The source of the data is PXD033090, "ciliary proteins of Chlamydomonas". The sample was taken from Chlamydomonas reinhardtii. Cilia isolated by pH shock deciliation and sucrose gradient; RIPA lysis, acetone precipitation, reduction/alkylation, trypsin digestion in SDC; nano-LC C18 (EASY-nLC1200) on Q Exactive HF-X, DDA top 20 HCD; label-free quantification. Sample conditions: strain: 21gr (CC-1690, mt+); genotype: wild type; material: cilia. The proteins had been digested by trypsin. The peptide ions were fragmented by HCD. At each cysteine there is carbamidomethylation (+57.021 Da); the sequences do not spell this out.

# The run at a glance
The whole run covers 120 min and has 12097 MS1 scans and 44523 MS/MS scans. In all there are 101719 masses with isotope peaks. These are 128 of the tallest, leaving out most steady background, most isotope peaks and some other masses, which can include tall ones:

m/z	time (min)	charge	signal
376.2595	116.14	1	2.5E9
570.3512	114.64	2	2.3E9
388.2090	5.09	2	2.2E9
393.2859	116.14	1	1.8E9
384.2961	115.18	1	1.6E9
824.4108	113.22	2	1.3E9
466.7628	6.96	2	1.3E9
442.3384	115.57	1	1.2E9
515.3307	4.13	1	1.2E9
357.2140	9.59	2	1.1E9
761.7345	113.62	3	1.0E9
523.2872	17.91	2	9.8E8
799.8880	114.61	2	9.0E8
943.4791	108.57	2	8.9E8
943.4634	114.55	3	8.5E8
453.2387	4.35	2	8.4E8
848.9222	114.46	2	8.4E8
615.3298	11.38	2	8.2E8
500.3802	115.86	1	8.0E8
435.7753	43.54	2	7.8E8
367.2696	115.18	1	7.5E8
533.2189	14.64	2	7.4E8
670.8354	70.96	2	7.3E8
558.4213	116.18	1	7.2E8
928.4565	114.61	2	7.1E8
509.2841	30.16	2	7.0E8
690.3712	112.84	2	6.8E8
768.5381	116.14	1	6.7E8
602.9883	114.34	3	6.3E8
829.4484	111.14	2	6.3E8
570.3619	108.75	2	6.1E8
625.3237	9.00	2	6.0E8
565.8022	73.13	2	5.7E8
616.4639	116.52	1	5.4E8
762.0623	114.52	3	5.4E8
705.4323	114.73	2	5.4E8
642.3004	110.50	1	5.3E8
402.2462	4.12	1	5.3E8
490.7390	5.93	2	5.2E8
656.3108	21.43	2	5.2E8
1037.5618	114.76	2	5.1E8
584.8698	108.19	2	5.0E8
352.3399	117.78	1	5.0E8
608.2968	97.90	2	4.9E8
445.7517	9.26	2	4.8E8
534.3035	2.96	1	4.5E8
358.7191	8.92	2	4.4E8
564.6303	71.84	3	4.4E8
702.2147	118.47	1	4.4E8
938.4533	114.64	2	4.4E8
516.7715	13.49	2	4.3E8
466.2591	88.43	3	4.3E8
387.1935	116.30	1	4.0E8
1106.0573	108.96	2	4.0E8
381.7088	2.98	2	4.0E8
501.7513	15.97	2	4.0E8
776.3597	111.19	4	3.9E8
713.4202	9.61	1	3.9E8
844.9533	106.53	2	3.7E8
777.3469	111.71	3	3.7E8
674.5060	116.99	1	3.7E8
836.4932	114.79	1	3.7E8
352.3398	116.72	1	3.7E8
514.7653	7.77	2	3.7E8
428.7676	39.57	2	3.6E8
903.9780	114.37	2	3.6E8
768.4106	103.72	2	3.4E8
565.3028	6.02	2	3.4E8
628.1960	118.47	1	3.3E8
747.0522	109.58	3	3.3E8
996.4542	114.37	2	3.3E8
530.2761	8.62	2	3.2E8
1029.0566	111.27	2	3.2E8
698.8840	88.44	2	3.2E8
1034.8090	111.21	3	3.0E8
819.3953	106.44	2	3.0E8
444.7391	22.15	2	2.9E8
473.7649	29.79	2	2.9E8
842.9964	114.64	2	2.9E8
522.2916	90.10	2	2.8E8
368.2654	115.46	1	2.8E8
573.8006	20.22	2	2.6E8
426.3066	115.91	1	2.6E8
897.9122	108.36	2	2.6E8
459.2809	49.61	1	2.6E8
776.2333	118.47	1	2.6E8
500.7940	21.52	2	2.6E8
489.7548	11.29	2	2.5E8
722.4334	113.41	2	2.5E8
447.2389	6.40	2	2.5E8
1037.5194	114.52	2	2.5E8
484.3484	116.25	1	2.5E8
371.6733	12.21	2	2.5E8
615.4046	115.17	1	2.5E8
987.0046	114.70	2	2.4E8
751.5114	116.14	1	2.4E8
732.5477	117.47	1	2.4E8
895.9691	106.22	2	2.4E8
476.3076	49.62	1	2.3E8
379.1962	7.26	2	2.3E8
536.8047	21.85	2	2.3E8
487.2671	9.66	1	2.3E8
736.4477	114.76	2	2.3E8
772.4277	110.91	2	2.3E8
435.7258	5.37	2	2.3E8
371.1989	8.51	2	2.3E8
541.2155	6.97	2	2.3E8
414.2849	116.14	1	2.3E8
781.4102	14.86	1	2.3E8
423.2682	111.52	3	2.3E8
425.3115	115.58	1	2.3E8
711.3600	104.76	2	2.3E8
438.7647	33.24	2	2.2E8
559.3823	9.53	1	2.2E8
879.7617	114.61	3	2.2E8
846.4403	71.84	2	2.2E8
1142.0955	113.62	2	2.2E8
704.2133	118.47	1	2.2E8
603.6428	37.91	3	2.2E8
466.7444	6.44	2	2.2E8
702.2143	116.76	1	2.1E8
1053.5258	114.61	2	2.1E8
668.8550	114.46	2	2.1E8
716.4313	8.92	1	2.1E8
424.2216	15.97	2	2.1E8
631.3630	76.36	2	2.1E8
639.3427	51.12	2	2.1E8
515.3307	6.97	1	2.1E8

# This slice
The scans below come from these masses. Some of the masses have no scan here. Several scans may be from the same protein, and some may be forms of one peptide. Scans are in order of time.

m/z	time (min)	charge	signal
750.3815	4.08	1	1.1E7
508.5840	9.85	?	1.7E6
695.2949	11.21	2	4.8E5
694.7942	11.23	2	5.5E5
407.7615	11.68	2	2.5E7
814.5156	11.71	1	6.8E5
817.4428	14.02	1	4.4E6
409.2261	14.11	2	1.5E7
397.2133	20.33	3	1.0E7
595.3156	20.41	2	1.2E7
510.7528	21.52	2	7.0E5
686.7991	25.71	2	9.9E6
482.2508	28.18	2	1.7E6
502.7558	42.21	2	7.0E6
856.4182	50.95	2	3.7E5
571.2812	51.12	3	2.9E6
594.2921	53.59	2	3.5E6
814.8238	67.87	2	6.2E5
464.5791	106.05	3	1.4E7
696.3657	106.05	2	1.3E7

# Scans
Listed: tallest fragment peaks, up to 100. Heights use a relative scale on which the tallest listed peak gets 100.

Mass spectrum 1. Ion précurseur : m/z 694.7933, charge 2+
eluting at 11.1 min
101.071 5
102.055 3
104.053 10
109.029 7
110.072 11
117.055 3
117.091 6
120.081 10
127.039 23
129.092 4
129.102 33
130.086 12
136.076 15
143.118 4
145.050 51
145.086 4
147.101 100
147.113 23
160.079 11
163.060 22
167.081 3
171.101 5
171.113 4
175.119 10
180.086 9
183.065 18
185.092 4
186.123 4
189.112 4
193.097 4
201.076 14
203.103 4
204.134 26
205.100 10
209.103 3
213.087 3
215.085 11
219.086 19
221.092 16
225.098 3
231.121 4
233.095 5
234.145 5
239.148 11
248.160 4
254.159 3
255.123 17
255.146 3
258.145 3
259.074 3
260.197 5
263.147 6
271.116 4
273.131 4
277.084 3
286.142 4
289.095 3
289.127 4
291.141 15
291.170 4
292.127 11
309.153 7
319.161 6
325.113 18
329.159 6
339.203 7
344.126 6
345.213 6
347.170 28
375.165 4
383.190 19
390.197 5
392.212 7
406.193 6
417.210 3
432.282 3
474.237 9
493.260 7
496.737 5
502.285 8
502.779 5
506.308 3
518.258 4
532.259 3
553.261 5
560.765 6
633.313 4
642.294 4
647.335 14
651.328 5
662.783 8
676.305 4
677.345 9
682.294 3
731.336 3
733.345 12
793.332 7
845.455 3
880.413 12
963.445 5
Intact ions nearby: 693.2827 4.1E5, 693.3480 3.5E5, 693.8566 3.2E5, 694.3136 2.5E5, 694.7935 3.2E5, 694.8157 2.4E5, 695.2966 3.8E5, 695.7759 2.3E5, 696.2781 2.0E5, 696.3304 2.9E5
ID: MTEM[+15.9949]FSQQNEK
Reliability: very likely
Source protein: Dynein gamma chain, flagellar outer arm (ODA2, Q39575)
Peak annotations: imm Q 101.071, imm E 102.055, imm M 104.053, imm F 120.081, y1-H2O 129.102, y1-NH3 130.086, y1 147.113, a2 205.100, b2-H2O 215.085, b2 233.095, y2-H2O 258.145, b3-H2O 344.126, y3 390.197, y4 518.258, y6 733.345, y7 880.413, y8-CH4SO 963.445

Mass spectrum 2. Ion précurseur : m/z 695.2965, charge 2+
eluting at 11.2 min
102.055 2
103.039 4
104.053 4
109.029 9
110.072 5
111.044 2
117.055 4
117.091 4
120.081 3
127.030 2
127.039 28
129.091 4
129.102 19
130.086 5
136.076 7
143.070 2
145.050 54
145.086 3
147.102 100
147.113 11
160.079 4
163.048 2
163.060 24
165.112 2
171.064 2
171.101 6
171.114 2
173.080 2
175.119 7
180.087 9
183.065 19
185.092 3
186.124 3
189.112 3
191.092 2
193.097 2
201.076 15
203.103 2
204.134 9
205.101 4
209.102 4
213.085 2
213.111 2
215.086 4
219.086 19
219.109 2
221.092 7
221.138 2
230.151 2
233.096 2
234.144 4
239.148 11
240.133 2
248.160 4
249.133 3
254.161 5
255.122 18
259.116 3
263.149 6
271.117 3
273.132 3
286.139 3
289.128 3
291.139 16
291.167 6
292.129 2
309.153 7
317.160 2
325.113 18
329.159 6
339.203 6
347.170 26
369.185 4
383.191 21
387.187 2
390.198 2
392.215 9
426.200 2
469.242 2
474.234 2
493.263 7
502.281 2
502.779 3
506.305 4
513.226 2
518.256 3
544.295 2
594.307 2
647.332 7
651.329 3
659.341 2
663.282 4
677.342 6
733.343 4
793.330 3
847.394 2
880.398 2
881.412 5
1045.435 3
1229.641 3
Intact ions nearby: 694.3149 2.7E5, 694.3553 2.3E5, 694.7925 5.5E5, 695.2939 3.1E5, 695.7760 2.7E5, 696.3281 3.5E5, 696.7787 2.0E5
ID: MTEM[+15.9949]FSQQNEK isolated at M+1
Reliability: likely
Source protein: Dynein gamma chain, flagellar outer arm (ODA2, Q39575), if the peptide is right
Peak annotations: imm E 102.055, imm M 104.053, imm F 120.081, y1-H2O 129.102, y1-NH3 130.086, y1 147.113, a2 205.101, b2-H2O 215.086, b2 233.096, y3 390.198, y4 518.256, y6 733.343

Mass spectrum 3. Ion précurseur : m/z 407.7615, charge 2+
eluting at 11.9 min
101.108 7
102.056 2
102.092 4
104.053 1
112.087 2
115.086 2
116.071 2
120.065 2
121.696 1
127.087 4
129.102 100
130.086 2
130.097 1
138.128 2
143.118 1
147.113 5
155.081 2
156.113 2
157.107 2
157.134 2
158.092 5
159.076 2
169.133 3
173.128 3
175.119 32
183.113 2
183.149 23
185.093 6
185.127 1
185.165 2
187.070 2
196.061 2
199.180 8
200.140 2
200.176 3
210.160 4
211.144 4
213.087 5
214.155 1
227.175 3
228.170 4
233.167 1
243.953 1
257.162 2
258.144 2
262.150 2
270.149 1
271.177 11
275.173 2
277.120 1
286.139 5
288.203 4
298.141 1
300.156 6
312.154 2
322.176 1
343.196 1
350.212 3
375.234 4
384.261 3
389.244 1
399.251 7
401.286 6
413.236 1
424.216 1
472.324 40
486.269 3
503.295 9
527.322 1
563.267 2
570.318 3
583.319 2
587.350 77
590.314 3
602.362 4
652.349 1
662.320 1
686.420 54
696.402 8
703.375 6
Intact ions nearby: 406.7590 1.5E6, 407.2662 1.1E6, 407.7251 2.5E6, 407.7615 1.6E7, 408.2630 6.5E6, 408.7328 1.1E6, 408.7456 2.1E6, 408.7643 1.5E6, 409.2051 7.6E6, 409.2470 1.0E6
ID: KVDALLR
Reliability: near certain
Source protein: Dynein gamma chain, flagellar outer arm (ODA2, Q39575)
Peak annotations: a1 101.108, imm R-NH3 112.087, y1-H2O 157.107, internal-AL-CO 157.134, y1-NH3 158.092, internal-DA-CO 159.076, y1 175.119, internal-AL 185.127, internal-DA 187.070, internal-LL-CO 199.180, a2 200.176, b2-H2O 210.160, b2-NH3 211.144, internal-LL 227.175, b2 228.170, y2-NH3 271.177, internal-VDA 286.139, y2 288.203, internal-DAL 300.156, b3 343.196, y3-NH3 384.261, p-NH3²⁺ 399.251, y3 401.286, internal-DALL 413.236, y4 472.324, b5 527.322, y5 587.350, y6 686.420

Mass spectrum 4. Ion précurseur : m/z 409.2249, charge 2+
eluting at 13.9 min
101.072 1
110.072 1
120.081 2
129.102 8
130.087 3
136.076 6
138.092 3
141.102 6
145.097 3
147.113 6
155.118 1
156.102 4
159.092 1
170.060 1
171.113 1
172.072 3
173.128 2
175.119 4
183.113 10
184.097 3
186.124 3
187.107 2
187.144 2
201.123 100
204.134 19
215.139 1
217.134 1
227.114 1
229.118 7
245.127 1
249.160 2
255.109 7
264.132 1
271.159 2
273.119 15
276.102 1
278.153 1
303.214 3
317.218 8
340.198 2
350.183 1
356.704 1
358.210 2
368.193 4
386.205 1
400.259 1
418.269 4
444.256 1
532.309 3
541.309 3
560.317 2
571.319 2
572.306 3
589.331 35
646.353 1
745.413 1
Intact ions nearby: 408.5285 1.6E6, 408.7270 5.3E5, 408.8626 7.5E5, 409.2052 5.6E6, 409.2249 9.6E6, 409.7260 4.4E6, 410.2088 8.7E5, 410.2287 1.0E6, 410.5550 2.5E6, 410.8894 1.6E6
ID: DLGNTLGK
Reliability: near certain
Source protein: Dynein gamma chain, flagellar outer arm (ODA2, Q39575)
Peak annotations: y1-H2O 129.102, y1-NH3 130.087, y1 147.113, internal-LG 171.113, internal-GN 172.072, y2-H2O 186.124, y2-NH3 187.107, internal-TL-CO 187.144, a2 201.123, y2 204.134, internal-TL 215.139, b2 229.118, internal-GNT-H2O 255.109, internal-GNT 273.119, y3 317.218, internal-LGNT 386.205, y4-H2O 400.259, y4 418.269, y5 532.309, y6-H2O 571.319, y6-NH3 572.306, y6 589.331

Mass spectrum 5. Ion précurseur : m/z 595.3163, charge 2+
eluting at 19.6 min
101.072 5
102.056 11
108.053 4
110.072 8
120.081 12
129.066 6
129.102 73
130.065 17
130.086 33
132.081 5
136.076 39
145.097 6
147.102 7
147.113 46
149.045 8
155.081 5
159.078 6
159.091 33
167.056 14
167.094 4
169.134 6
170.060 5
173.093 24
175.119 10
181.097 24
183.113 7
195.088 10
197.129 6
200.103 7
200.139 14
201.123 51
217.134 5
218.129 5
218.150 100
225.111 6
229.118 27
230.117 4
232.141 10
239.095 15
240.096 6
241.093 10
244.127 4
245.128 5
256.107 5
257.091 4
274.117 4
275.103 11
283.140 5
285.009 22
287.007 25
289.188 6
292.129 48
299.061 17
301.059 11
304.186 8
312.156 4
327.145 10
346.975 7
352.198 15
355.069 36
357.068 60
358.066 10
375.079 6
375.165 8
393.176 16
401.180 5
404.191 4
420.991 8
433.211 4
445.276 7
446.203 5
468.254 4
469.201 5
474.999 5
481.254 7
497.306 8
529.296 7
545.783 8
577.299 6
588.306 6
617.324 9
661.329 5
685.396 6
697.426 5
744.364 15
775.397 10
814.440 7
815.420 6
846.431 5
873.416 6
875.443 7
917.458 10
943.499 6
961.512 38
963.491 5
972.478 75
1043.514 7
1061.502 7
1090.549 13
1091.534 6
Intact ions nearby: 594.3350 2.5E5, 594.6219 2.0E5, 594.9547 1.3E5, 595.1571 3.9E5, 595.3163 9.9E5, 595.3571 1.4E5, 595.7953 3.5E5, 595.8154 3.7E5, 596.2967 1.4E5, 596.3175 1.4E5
ID: VEFERPVDAK
Reliability: near certain
Source protein: Dynein gamma chain, flagellar outer arm (ODA2, Q39575)
Peak annotations: imm E 102.056, imm F 120.081, y1-H2O 129.102, y1-NH3 130.086, y1 147.113, y2-H2O 200.139, a2 201.123, y2 218.150, b2 229.118, internal-PVD 312.156, internal-RPVD 468.254, y8²⁺ 481.254, y5 529.296, y9²⁺ 545.783, b5 661.329, y6 685.396, y7 814.440, y8-H2O 943.499, y8 961.512, b8 972.478, b9 1043.514, y9 1090.549

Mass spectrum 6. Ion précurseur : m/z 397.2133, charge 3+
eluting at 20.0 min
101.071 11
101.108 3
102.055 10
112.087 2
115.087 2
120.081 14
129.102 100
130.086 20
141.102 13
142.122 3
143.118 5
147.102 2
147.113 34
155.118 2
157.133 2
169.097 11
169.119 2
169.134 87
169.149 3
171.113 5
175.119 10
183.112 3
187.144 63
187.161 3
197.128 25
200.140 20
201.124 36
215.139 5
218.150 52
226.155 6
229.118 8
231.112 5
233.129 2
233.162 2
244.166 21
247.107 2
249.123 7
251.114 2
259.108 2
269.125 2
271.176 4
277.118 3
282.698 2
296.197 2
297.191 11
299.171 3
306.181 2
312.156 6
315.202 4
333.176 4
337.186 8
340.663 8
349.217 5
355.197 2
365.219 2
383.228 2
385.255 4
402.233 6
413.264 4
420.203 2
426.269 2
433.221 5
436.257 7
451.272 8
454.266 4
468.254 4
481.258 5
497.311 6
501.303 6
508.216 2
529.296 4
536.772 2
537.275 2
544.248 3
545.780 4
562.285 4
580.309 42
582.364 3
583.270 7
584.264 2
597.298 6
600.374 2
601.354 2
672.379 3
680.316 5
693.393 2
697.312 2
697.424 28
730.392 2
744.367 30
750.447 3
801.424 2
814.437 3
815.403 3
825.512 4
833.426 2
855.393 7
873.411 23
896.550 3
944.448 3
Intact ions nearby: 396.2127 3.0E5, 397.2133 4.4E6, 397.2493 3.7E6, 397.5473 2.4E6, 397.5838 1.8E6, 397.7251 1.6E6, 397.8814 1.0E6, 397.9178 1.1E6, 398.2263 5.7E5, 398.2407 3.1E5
Same neutral mass as scan 5, at another charge and at about the same time. The peaks in common include that scan's b2, y1, y2, y5, y7, y8²⁺ and y9²⁺.
ID: VEFERPVDAK
Reliability: near certain
Source protein: Dynein gamma chain, flagellar outer arm (ODA2, Q39575)
Peak annotations: imm K 101.108, imm E 102.055, imm R-NH3 112.087, imm F 120.081, y1-H2O 129.102, y1-NH3 130.086, y1 147.113, y2-H2O 200.140, a2 201.124, y2 218.150, b2 229.118, y3 333.176, y8²⁺ 481.258, y5 529.296, y9-H2O²⁺ 536.772, y9-H2O²⁺ iso1 537.275, y9²⁺ 545.780, y7 814.437

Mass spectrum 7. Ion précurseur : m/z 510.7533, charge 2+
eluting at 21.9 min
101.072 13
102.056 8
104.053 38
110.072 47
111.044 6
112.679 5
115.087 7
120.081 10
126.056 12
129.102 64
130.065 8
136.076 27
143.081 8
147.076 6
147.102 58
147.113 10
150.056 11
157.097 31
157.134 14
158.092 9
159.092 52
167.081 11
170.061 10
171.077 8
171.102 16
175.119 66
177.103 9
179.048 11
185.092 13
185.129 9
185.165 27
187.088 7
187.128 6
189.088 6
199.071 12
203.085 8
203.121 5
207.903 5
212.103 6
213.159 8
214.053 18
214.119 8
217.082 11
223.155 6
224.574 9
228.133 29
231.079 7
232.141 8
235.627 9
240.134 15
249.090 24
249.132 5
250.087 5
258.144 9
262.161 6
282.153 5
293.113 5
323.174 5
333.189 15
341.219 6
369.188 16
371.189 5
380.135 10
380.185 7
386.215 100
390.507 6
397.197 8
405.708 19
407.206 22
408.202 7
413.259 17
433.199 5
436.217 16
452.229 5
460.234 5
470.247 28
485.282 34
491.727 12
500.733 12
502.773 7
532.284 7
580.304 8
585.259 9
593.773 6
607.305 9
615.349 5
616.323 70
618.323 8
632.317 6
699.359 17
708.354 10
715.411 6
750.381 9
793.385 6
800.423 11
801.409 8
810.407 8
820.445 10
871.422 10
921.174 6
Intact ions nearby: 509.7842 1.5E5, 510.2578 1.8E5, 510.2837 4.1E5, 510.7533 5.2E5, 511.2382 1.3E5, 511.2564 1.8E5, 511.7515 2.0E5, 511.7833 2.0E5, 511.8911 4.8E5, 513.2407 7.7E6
ID: GVTM[+15.9949]MVPNR
Reliability: very likely
Runners-up: GVTMM[+15.9949]VPNR - long shot
Same sequence; the site is what is uncertain.
Source protein: Dynein gamma chain, flagellar outer arm (ODA2, Q39575)
Peak annotations (first sequence): imm M 104.053, a2 129.102, b2 157.097, y1-NH3 158.092, y1 175.119, b3-H2O 240.134, b3 258.144, y3-NH3 369.188, y3 386.215, y4 485.282, y5 616.323, y6-CH4SO 699.359

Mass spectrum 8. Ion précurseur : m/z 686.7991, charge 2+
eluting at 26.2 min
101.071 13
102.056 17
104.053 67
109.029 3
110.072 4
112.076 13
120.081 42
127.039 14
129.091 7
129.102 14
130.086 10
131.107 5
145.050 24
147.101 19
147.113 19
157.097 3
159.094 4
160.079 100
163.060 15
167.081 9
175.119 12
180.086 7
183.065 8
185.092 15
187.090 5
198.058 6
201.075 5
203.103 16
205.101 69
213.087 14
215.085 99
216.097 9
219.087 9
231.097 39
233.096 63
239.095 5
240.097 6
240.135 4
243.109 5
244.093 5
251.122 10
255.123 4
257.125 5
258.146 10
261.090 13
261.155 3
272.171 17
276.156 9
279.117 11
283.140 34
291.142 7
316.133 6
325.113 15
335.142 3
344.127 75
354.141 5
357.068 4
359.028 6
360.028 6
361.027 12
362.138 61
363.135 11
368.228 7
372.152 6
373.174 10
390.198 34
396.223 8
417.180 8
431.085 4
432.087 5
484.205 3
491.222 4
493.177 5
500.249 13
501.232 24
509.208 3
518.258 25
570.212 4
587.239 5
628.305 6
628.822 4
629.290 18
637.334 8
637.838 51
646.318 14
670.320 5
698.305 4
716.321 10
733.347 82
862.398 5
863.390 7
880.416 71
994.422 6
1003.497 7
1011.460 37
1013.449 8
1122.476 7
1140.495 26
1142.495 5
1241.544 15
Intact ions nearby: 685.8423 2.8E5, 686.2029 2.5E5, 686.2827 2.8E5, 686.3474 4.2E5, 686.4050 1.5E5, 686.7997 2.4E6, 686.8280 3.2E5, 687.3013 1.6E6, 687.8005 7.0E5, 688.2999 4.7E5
Relative to scan 1, this peptide measures about 15.99 Da lighter. The peaks in common include that scan's b2, y1, y3, y4, y6 and y7.
ID: MTEMFSQQNEK
Reliability: near certain
Source protein: Dynein gamma chain, flagellar outer arm (ODA2, Q39575)
Peak annotations: imm Q 101.071, imm E 102.056, imm M 104.053, imm F 120.081, y1-H2O 129.102, y1-NH3 130.086, y1 147.113, internal-TE-CO 203.103, a2 205.101, internal-TE-H2O 213.087, b2-H2O 215.085, internal-SQ 216.097, internal-TE 231.097, b2 233.096, internal-QN 243.109, internal-NE 244.093, internal-MF-CO 251.122, internal-QQ 257.125, y2-H2O 258.146, internal-EM 261.090, y2 276.156, internal-MF 279.117, b3-H2O 344.127, internal-QNE-H2O 354.141, b3 362.138, internal-QNE 372.152, y3-NH3 373.174, y3 390.198, internal-FSQQ 491.222, b4 493.177, y4-H2O 500.249, y4-NH3 501.232, internal-TEMF 509.208, y4 518.258, y5-H2O 628.305, y5-NH3 629.290, y5 646.318, y6-NH3 716.321, y6 733.347, y7-H2O 862.398, y7-NH3 863.390, y7 880.416, y8-NH3 994.422, y8 1011.460, y9 1140.495, y10 1241.544

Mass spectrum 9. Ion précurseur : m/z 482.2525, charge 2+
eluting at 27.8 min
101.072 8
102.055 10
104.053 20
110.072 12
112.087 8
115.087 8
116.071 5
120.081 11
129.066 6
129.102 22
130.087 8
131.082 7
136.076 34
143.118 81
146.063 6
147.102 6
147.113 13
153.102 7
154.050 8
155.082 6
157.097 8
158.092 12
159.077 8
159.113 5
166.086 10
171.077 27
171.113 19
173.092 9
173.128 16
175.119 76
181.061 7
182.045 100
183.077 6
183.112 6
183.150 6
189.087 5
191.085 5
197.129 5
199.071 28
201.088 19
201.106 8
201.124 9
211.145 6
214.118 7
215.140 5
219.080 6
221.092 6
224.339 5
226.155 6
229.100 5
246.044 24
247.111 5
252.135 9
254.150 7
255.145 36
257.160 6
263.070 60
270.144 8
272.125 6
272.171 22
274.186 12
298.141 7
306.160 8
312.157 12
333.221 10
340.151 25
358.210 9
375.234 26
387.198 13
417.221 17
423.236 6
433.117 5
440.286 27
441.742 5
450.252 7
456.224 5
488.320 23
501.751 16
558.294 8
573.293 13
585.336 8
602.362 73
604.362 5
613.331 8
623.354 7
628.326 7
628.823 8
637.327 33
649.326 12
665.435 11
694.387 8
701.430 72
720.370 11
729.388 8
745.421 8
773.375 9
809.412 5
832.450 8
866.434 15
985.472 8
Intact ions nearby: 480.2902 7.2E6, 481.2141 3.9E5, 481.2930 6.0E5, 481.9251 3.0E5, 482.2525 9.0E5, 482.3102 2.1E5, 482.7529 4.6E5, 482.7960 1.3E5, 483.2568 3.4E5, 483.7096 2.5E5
ID: DM[+15.9949]VNITVR
Reliability: near certain
Source protein: Dynein gamma chain, flagellar outer arm (ODA2, Q39575)
Peak annotations: imm M 104.053, imm R-NH3 112.087, y1-NH3 158.092, y1 175.119, b2-CH4SO 199.071, y2-NH3 257.160, b2 263.070, y2 274.186, b3-CH4SO 298.141, y3-NH3 358.210, y3 375.234, p-CH4SO²⁺ 450.252, y4 488.320, y5-NH3 585.336, y5 602.362, y6 701.430

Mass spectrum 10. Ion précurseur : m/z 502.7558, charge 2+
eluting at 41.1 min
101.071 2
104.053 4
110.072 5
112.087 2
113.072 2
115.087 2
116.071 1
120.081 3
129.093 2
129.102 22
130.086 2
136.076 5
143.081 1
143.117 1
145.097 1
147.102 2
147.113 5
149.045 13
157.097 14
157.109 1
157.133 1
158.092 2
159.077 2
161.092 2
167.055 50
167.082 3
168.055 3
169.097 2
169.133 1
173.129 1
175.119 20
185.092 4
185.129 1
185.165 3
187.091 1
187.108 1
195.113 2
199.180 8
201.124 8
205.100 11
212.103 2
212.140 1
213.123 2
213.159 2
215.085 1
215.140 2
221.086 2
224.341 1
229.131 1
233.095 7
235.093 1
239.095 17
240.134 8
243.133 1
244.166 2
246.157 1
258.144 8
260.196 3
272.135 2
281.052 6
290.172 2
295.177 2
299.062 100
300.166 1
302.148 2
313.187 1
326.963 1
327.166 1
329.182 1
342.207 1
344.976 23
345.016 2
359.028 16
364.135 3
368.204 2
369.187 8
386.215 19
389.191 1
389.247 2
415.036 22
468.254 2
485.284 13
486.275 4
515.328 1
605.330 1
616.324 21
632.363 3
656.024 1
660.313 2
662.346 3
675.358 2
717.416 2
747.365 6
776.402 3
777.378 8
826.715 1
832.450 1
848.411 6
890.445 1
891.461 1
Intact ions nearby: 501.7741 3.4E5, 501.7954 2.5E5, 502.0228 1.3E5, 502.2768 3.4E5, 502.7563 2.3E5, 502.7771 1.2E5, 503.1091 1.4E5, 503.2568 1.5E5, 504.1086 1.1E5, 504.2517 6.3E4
Against scan 7, this peptide measures about 16.00 Da lighter. Shared peaks include that scan's b2, b3, y1, y3, y4 and y5.
ID: GVTMMVPNR
Reliability: near certain
Source protein: Dynein gamma chain, flagellar outer arm (ODA2, Q39575)
Peak annotations: imm M 104.053, imm R-NH3 112.087, a2 129.102, b2 157.097, y1-H2O 157.109, y1-NH3 158.092, y1 175.119, b3-H2O 240.134, b3 258.144, y2-NH3 272.135, internal-TMM 364.135, y3-H2O 368.204, y3-NH3 369.187, y3 386.215, y4-NH3 468.254, y4 485.284, y5 616.324, y6 747.365, y7 848.411

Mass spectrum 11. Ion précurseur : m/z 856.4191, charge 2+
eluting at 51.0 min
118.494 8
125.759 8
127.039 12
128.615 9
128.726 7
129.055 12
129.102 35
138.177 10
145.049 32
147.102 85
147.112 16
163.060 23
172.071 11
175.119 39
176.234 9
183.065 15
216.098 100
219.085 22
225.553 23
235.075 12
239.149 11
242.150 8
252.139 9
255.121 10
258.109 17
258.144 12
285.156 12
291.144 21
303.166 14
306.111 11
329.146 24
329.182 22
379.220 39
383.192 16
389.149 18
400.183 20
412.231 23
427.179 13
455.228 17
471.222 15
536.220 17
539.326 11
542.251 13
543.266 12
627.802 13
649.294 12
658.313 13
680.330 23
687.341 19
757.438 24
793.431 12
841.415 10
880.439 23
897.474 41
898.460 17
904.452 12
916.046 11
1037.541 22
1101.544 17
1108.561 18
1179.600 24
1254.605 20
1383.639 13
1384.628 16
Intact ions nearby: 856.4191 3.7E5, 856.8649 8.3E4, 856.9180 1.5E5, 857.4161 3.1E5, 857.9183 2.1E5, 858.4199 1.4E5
ID: TNLETCITVHMHQK
Reliability: near certain
Source protein: Dynein gamma chain, flagellar outer arm (ODA2, Q39575)
Peak annotations: y1-H2O 129.102, y1 147.112, b2 216.098, y2-NH3 258.144, b3 329.182, y3 412.231, b5-NH3 542.251, y4 543.266, y10²⁺ 627.802, y5 680.330, y7 880.439, y10 1254.605, y11 1383.639
Another precursor seems to contribute: DAAAAAAAGM[+15.9949]PLPTANER, charge 2, m/z 857.42; its peaks: y1 175.119, b3 258.109, b4 329.146, b5 400.183, y6 687.341, y8 897.474

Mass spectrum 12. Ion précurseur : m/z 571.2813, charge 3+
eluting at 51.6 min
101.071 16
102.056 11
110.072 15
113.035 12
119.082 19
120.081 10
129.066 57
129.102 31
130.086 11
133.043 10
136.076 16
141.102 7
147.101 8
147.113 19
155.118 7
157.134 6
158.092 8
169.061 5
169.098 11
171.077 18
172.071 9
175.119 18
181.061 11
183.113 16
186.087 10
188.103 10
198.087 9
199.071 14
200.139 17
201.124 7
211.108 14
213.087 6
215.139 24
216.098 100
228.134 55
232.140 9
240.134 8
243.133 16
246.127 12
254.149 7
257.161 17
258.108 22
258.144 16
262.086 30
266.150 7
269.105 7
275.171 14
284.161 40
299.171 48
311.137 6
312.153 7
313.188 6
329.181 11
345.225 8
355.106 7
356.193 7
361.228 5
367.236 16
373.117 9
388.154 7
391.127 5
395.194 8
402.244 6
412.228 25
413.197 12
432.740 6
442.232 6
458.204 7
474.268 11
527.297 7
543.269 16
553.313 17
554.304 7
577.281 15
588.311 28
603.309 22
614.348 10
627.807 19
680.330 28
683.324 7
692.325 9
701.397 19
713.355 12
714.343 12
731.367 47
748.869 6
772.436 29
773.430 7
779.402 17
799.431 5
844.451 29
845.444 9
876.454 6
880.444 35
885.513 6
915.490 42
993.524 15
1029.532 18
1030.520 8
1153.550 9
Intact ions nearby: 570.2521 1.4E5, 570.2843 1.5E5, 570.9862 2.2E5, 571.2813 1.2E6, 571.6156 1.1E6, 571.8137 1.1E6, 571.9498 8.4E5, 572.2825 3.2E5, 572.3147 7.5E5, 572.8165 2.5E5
The same neutral mass as scan 11, at another charge. Shared peaks include scan 11's b2, b3, y1, y3, y4, y5, y7 and y10²⁺.
ID: TNLETCITVHMHQK
Reliability: near certain
Source protein: Dynein gamma chain, flagellar outer arm (ODA2, Q39575)
Peak annotations: imm Q 101.071, imm E 102.056, imm H 110.072, y1-H2O 129.102, y1-NH3 130.086, imm C(cam) 133.043, y1 147.113, a2 188.103, b2-H2O 198.087, b2-NH3 199.071, b2 216.098, y2-H2O 257.161, y2-NH3 258.144, y2 275.171, b3-NH3 312.153, b3 329.181, internal-ETC-H2O 373.117, internal-ETC 391.127, y3 412.228, y4 543.269, y9²⁺ 577.281, y10²⁺ 627.807, y5 680.330, y11-H2O²⁺ 683.324, y11²⁺ 692.325, y12²⁺ 748.869, y6 779.402, y7 880.444, y8 993.524, y9 1153.550

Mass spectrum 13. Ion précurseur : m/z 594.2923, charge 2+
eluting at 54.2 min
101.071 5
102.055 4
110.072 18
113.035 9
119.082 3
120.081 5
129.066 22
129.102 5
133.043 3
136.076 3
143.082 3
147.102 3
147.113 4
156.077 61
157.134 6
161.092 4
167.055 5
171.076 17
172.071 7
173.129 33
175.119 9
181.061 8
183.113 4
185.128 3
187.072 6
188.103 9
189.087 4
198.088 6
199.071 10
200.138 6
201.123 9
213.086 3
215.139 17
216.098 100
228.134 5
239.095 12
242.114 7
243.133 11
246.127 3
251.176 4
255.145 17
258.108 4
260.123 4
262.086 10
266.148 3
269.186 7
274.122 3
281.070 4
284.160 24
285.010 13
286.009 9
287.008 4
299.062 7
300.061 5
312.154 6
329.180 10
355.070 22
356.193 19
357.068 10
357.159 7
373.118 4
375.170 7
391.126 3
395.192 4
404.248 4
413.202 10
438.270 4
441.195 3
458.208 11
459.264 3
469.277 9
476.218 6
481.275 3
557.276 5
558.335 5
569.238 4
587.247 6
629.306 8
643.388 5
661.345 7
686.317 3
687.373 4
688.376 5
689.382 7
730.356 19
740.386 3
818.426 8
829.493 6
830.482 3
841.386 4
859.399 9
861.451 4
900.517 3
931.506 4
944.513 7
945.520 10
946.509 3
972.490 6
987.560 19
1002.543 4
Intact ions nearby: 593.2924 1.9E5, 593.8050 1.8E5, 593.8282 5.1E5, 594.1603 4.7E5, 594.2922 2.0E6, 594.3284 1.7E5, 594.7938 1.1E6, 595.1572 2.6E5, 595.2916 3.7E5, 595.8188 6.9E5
Against scan 12, this peptide measures about 524.25 Da lighter. The peaks in common include scan 12's b2 and b3. Shifted by that mass: that scan's y5 to 156.077 (y1 here), y6 to 255.145 (y2 here), y7 to 356.193 (y3 here), y8 to 469.277 (y4 here), y9 to 629.306 (y5 here).
ID: TNLETCITVH
Reliability: near certain
Source protein: Dynein gamma chain, flagellar outer arm (ODA2, Q39575)
Peak annotations: imm E 102.055, imm H 110.072, imm C(cam) 133.043, y1 156.077, a2 188.103, b2-H2O 198.088, b2-NH3 199.071, b2 216.098, y2 255.145, b3-NH3 312.154, b3 329.180, y3 356.193, internal-TCI-H2O 357.159, internal-ETC-H2O 373.118, internal-TCI 375.170, internal-ETC 391.126, b4-NH3 441.195, y4 469.277, internal-TCIT 476.218, y5 629.306, y6 730.356, y7-H2O 841.386, y7 859.399, y8 972.490

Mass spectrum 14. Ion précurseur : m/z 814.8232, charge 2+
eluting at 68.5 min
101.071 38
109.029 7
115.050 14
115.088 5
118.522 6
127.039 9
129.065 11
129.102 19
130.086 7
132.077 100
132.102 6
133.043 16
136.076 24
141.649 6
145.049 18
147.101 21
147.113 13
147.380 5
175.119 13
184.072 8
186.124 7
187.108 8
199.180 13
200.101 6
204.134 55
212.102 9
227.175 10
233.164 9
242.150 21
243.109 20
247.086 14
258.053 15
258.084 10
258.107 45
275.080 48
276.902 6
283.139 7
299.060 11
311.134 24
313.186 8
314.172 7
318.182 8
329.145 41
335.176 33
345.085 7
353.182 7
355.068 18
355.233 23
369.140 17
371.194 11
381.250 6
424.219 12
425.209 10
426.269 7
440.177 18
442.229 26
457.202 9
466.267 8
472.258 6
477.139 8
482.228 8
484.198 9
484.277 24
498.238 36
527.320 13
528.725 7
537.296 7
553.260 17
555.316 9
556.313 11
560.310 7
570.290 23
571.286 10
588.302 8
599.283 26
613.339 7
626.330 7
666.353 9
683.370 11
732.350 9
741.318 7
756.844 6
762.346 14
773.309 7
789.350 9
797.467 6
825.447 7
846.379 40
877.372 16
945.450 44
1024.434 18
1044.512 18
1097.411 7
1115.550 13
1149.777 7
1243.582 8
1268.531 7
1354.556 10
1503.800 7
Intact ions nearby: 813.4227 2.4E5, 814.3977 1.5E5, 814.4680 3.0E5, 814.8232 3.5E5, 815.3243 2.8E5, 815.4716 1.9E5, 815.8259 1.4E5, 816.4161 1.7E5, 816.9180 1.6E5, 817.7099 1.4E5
ID: NCSDQFDYTYMGK
Reliability: near certain
Source protein: Dynein gamma chain, flagellar outer arm (ODA2, Q39575)
Peak annotations: imm Q 101.071, y1-H2O 129.102, y1-NH3 130.086, imm C(cam) 133.043, imm Y 136.076, y1 147.113, y2-H2O 186.124, y2-NH3 187.108, y2 204.134, a2 247.086, b2-NH3 258.053, b2 275.080, y3 335.176, b3-NH3 345.085, b4 477.139, y4 498.238, y5 599.283, y6 762.346, y7 877.372, y8 1024.434, y11 1354.556

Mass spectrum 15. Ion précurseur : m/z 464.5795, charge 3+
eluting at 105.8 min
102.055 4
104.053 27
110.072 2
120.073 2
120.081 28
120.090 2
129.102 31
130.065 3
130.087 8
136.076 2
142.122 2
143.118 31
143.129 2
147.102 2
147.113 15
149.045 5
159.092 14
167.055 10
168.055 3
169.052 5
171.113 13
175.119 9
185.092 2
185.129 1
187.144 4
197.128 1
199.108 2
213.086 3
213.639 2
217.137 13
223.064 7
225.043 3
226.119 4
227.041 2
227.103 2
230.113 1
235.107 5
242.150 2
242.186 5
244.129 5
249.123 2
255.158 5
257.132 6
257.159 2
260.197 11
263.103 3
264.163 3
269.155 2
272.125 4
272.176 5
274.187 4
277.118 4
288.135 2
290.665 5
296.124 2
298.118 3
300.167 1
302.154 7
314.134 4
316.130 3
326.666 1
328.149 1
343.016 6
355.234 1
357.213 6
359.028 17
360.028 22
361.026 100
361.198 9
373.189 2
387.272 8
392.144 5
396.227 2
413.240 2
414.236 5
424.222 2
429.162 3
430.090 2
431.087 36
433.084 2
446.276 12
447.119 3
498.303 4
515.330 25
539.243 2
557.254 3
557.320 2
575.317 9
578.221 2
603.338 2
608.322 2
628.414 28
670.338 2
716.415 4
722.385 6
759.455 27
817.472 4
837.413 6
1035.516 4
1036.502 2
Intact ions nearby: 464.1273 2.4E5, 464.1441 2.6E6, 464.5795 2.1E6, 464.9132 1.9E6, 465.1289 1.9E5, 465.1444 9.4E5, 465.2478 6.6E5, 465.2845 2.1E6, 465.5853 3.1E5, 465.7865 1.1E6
ID: IKDPTDFEWLK
Reliability: near certain
Source protein: Dynein gamma chain, flagellar outer arm (ODA2, Q39575)
Peak annotations: imm E 102.055, imm F 120.081, y1-H2O 129.102, y1-NH3 130.087, y1 147.113, imm W 159.092, b2 242.186, y2 260.197, b5-H2O²⁺ 269.155, b6-H2O²⁺ 326.666, b3 357.213, y3 446.276, y4 575.317, b6 670.338, y5 722.385, y6 837.413, y8 1035.516

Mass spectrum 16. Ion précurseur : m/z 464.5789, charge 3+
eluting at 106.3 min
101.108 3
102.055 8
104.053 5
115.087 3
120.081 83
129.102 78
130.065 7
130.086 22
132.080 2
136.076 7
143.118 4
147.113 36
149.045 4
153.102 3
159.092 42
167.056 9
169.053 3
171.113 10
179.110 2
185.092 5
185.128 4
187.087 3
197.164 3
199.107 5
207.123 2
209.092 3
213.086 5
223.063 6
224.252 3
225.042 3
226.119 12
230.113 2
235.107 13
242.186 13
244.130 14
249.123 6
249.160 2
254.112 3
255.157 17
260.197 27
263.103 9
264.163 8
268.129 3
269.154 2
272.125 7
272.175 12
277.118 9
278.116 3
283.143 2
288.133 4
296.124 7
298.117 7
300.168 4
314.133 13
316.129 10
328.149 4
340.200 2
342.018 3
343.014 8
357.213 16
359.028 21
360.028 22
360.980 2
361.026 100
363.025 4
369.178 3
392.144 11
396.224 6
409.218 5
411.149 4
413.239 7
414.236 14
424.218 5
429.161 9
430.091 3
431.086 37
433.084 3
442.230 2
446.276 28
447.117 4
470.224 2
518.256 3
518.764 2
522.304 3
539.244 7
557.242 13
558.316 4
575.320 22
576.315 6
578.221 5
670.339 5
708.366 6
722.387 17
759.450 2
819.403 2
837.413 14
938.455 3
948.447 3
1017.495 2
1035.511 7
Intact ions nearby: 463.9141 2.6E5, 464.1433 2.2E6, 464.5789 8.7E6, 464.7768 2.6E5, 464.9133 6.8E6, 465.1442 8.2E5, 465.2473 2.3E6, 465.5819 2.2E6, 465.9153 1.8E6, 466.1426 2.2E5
The same precursor as scan 15. The peaks in common include that scan's b6, y1, y2, y3, y4, y5, y6 and y8.
ID: IKDPTDFEWLK
Reliability: near certain
Source protein: Dynein gamma chain, flagellar outer arm (ODA2, Q39575)
Peak annotations: imm K 101.108, imm E 102.055, imm F 120.081, y1-H2O 129.102, y1-NH3 130.086, y1 147.113, imm W 159.092, b3²⁺ 179.110, b2 242.186, y2 260.197, b5-H2O²⁺ 269.154, internal-DPT-H2O 296.124, internal-DPT 314.133, b3 357.213, internal-DFE 392.144, internal-DPTD 429.161, internal-KDPT 442.230, y3 446.276, y8²⁺ 518.256, y4 575.320, internal-DFEW 578.221, b6 670.339, y5 722.387, y6-H2O 819.403, y6 837.413, y7 938.455, y8-H2O 1017.495, y8 1035.511

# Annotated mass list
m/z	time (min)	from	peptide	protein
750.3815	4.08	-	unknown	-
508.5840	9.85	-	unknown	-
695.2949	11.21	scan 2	MTEM[+15.9949]FSQQNEK isolated at M+1 (uncertain)	ODA2, if the peptide is right
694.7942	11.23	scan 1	MTEM[+15.9949]FSQQNEK	ODA2
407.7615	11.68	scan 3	KVDALLR	ODA2
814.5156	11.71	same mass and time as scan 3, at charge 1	KVDALLR	ODA2
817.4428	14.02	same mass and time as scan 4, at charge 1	DLGNTLGK	ODA2
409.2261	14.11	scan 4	DLGNTLGK	ODA2
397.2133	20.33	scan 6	VEFERPVDAK	ODA2
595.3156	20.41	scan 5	VEFERPVDAK	ODA2
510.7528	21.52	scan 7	GVTM[+15.9949]MVPNR (site uncertain)	ODA2
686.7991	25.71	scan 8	MTEMFSQQNEK	ODA2
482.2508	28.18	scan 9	DM[+15.9949]VNITVR	ODA2
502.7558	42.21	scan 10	GVTMMVPNR	ODA2
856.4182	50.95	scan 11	TNLETCITVHMHQK	ODA2
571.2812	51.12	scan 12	TNLETCITVHMHQK	ODA2
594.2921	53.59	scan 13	TNLETCITVH	ODA2
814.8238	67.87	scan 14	NCSDQFDYTYMGK	ODA2
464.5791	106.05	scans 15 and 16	IKDPTDFEWLK	ODA2
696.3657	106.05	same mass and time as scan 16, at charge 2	IKDPTDFEWLK	ODA2

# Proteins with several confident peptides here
- Scans 1, 3, 4, 5, 6, 7, 8, 9, 10, 11, 12, 13, 14, 15 and 16: 10 peptides of Dynein gamma chain, flagellar outer arm (ODA2, Q39575). These scans cover residues 1602-1622, 1700-1714, 1723-1736, 1747-1757, 1831-1838, 1844-1856 and 1941-1949 of its 4485 residues. Scan 2 may belong here too.